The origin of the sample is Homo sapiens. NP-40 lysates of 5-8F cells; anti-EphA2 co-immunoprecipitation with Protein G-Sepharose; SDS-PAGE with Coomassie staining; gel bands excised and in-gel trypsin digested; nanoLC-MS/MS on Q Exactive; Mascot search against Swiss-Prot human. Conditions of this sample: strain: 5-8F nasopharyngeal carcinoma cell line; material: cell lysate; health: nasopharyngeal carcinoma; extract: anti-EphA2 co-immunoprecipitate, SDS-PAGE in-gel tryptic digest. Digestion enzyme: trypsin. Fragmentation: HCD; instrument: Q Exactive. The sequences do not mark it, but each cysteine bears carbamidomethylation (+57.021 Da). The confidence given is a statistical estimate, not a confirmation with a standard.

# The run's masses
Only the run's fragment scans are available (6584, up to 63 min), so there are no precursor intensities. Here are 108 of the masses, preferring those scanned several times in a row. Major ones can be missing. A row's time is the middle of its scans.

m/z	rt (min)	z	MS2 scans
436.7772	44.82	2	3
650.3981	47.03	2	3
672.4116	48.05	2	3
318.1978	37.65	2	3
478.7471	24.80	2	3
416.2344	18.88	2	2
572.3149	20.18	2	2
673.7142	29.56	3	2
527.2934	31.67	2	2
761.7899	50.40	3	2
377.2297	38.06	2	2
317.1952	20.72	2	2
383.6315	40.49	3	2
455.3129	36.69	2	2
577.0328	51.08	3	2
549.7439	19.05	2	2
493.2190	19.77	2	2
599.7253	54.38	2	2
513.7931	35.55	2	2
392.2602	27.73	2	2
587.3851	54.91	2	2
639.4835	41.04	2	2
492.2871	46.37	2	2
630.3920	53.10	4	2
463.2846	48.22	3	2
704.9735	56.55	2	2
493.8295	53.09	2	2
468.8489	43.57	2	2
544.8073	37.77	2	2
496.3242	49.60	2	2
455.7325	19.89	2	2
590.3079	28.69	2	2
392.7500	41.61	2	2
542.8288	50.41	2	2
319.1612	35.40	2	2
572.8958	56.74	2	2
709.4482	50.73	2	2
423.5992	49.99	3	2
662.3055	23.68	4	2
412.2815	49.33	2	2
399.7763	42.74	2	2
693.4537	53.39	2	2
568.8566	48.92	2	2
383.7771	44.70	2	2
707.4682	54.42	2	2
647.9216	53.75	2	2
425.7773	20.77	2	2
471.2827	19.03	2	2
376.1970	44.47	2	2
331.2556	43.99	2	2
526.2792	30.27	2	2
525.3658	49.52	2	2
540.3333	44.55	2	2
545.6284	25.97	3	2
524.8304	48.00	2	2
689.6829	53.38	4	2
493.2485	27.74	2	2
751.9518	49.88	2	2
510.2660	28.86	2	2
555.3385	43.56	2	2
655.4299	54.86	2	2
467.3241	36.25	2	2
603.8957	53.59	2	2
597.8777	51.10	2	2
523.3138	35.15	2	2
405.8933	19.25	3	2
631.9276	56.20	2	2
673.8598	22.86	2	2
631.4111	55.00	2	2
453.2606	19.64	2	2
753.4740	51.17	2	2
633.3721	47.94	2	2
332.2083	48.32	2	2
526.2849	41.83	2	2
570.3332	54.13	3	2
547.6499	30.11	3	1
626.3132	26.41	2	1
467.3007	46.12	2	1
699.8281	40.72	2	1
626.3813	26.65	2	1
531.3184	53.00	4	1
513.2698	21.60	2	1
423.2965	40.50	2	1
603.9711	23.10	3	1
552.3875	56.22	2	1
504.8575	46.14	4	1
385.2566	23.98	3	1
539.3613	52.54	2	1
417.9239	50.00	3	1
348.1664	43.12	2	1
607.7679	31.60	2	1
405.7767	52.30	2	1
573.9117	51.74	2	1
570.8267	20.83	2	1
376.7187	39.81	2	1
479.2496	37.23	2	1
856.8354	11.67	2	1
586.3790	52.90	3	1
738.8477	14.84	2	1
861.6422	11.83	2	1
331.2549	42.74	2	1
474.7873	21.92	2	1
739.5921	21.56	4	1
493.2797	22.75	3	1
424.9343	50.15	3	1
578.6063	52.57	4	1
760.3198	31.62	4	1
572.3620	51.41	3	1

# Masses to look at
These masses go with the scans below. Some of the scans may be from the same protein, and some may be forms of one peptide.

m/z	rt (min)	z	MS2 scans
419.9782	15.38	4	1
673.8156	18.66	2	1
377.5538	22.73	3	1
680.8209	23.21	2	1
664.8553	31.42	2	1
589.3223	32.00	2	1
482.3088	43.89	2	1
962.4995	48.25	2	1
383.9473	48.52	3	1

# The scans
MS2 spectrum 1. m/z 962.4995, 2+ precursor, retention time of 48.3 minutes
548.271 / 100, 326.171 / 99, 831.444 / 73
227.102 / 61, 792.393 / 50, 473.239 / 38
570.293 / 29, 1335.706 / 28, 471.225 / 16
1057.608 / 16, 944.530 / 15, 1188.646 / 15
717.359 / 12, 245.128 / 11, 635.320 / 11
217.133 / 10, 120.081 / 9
Candidate: LAM[Oxidation]QEFMILPVGAANFR 90%
From: Alpha-enolase (ENO1, P06733)
Ions assigned:
immonium F: 120.081
y6+: 635.320
y7-NH3+: 717.359
y8+: 831.444
y9+: 944.530
y10+: 1057.608
y11+: 1188.646
y12+: 1335.706

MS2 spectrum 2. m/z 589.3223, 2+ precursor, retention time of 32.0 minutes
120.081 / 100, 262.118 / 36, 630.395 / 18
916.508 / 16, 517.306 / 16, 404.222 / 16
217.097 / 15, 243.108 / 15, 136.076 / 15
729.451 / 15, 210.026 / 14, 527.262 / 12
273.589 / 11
Candidate: FNASQLITQR 90%
From: Prohibitin-2 (PHB2, Q99623)
Ions assigned:
immonium F: 120.081
b2+: 262.118
y3+: 404.222
y4+: 517.306
y5+: 630.395
y8+: 916.508

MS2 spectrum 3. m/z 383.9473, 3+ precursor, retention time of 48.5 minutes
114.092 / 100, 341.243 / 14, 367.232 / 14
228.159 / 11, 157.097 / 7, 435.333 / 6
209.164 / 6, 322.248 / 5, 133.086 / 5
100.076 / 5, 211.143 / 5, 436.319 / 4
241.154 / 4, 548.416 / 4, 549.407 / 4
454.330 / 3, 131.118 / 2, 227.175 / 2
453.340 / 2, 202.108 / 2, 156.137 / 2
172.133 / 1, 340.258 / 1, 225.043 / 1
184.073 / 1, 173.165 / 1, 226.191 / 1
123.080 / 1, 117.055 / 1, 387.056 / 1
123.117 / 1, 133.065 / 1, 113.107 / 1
Candidate: not identified

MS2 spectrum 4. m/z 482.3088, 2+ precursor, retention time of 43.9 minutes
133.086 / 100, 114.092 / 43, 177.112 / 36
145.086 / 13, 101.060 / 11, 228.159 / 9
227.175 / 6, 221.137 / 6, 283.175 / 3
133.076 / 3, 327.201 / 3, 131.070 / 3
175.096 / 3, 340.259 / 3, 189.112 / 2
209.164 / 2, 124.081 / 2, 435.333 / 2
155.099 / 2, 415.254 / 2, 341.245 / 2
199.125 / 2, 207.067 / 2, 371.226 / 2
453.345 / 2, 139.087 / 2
Candidate: unknown

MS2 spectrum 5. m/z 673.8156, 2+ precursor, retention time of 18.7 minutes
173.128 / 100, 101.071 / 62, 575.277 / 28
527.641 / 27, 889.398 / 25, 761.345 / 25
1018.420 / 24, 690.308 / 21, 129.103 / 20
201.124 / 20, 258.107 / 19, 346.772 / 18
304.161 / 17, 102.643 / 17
Candidate: SLQEQADAAEER 99%
From: Isoform 5 of Tropomyosin alpha-1 chain (TPM1, P09493-5)
Ions assigned:
immonium Q: 101.071
a2+: 173.128
b2+: 201.124
int. QE: 258.107
y2+: 304.161
y5+: 575.277
y6+: 690.308
y7+: 761.345
y8+: 889.398

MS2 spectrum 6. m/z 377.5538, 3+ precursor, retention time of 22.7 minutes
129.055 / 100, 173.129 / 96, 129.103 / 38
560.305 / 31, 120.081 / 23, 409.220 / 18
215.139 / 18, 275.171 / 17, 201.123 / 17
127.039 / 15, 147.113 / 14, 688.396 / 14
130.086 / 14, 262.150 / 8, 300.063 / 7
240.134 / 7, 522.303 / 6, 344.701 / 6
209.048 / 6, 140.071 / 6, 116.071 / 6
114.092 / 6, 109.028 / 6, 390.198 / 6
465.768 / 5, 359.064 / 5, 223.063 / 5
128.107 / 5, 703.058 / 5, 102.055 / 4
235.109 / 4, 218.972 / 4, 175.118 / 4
Candidate: SLLEKGLDGAK 99%
From: Dermcidin (DCD, P81605), a common contaminant
Ions assigned:
immonium E: 102.055
y1-H2O+: 129.103
y1-NH3+: 130.086
y1+: 147.113
a2+: 173.129
b2+: 201.123
y3+: 275.171
y7++: 344.701
y4+: 390.198
y8++: 409.220
y9++: 465.768
y10++: 522.303
y6+: 560.305
y7+: 688.396

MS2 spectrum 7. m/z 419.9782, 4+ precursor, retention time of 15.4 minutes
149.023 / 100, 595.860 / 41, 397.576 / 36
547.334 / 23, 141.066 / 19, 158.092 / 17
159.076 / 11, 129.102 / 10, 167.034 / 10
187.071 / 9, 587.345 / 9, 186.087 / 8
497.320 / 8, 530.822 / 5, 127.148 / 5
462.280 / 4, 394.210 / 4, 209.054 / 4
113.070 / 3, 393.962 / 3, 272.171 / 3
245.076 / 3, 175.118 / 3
Candidate: NAGEDPGLARQAPKPR 90%
From: Dermcidin (DCD, P81605), a common contaminant
Ions assigned:
a2+: 158.092
int. GE-CO: 159.076
y1+: 175.118
b2+: 186.087
int. GE: 187.071
int. ED: 245.076
y2+: 272.171
y11+++: 397.576
y8++: 462.280
y4+: 497.320
y10++: 547.334
y11-NH3++: 587.345
y11++: 595.860

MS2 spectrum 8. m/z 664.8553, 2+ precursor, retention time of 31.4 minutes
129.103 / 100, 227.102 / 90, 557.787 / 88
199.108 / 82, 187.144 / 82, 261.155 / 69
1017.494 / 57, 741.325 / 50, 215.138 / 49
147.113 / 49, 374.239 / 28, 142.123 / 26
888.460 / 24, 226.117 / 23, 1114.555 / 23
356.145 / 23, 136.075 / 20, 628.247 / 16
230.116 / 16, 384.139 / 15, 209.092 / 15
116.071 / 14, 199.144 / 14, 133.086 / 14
Candidate: LTPEE[Methyl]EEILNK 30% / LTPEEE[Methyl]EILNK 30% / LTPEEEE[Methyl]ILNK 30%
From: Small ribosomal subunit protein eS8 (RPS8, P62241)
Ions assigned, taking the likeliest candidate:
y1-H2O+: 129.103
y1+: 147.113
a2+: 187.144
int. TP: 199.108
int. PE-H2O: 209.092
b2+: 215.138
int. PE: 227.102
y2+: 261.155
y3+: 374.239
y9++: 557.787
int. PEE[Methyl]EE: 628.247
int. PEE[Methyl]EEI: 741.325
y7+: 888.460
y8+: 1017.494
y9+: 1114.555

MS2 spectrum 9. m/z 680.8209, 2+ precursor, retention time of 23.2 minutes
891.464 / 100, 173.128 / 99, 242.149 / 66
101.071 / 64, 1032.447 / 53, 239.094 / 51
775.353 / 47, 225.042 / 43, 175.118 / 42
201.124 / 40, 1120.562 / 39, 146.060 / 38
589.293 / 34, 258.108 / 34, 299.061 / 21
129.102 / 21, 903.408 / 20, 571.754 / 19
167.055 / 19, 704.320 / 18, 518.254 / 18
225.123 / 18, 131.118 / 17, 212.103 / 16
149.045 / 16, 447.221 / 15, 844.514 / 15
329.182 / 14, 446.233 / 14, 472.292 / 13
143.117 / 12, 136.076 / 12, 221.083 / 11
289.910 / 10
Candidate: SLQEQADAAEE[Methyl]R 45% / SLQEQADAAE[Methyl]ER 45%
From: Isoform 5 of Tropomyosin alpha-1 chain (TPM1, P09493-5)
Ions assigned, taking the likeliest candidate:
immonium Q: 101.071
a2+: 173.128
y1+: 175.118
b2+: 201.124
int. ADA: 258.108
b3+: 329.182
y3+: 447.221
y4+: 518.254
y10-H2O++: 571.754
y5+: 589.293
y6+: 704.320
y7+: 775.353
y8+: 903.408
y9+: 1032.447

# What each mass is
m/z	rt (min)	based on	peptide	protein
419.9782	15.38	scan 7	NAGEDPGLARQAPKPR	DCD, a contaminant
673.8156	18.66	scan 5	SLQEQADAAEER	TPM1
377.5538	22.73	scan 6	SLLEKGLDGAK	DCD, a contaminant
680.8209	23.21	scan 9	SLQEQADAAEE[Methyl]R (site uncertain)	TPM1
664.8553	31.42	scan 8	LTPEE[Methyl]EEILNK (site uncertain)	RPS8
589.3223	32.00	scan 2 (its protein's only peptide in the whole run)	FNASQLITQR	PHB2 (rests on one peptide)
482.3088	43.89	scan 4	no label	-
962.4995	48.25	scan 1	LAM[Oxidation]QEFMILPVGAANFR	ENO1
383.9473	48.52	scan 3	no label	-

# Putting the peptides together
- Scans 6 and 7: 2 peptides of Dermcidin (DCD, P81605), a common contaminant. These scans cover residues 44-59 and 64-74 of its 110 residues.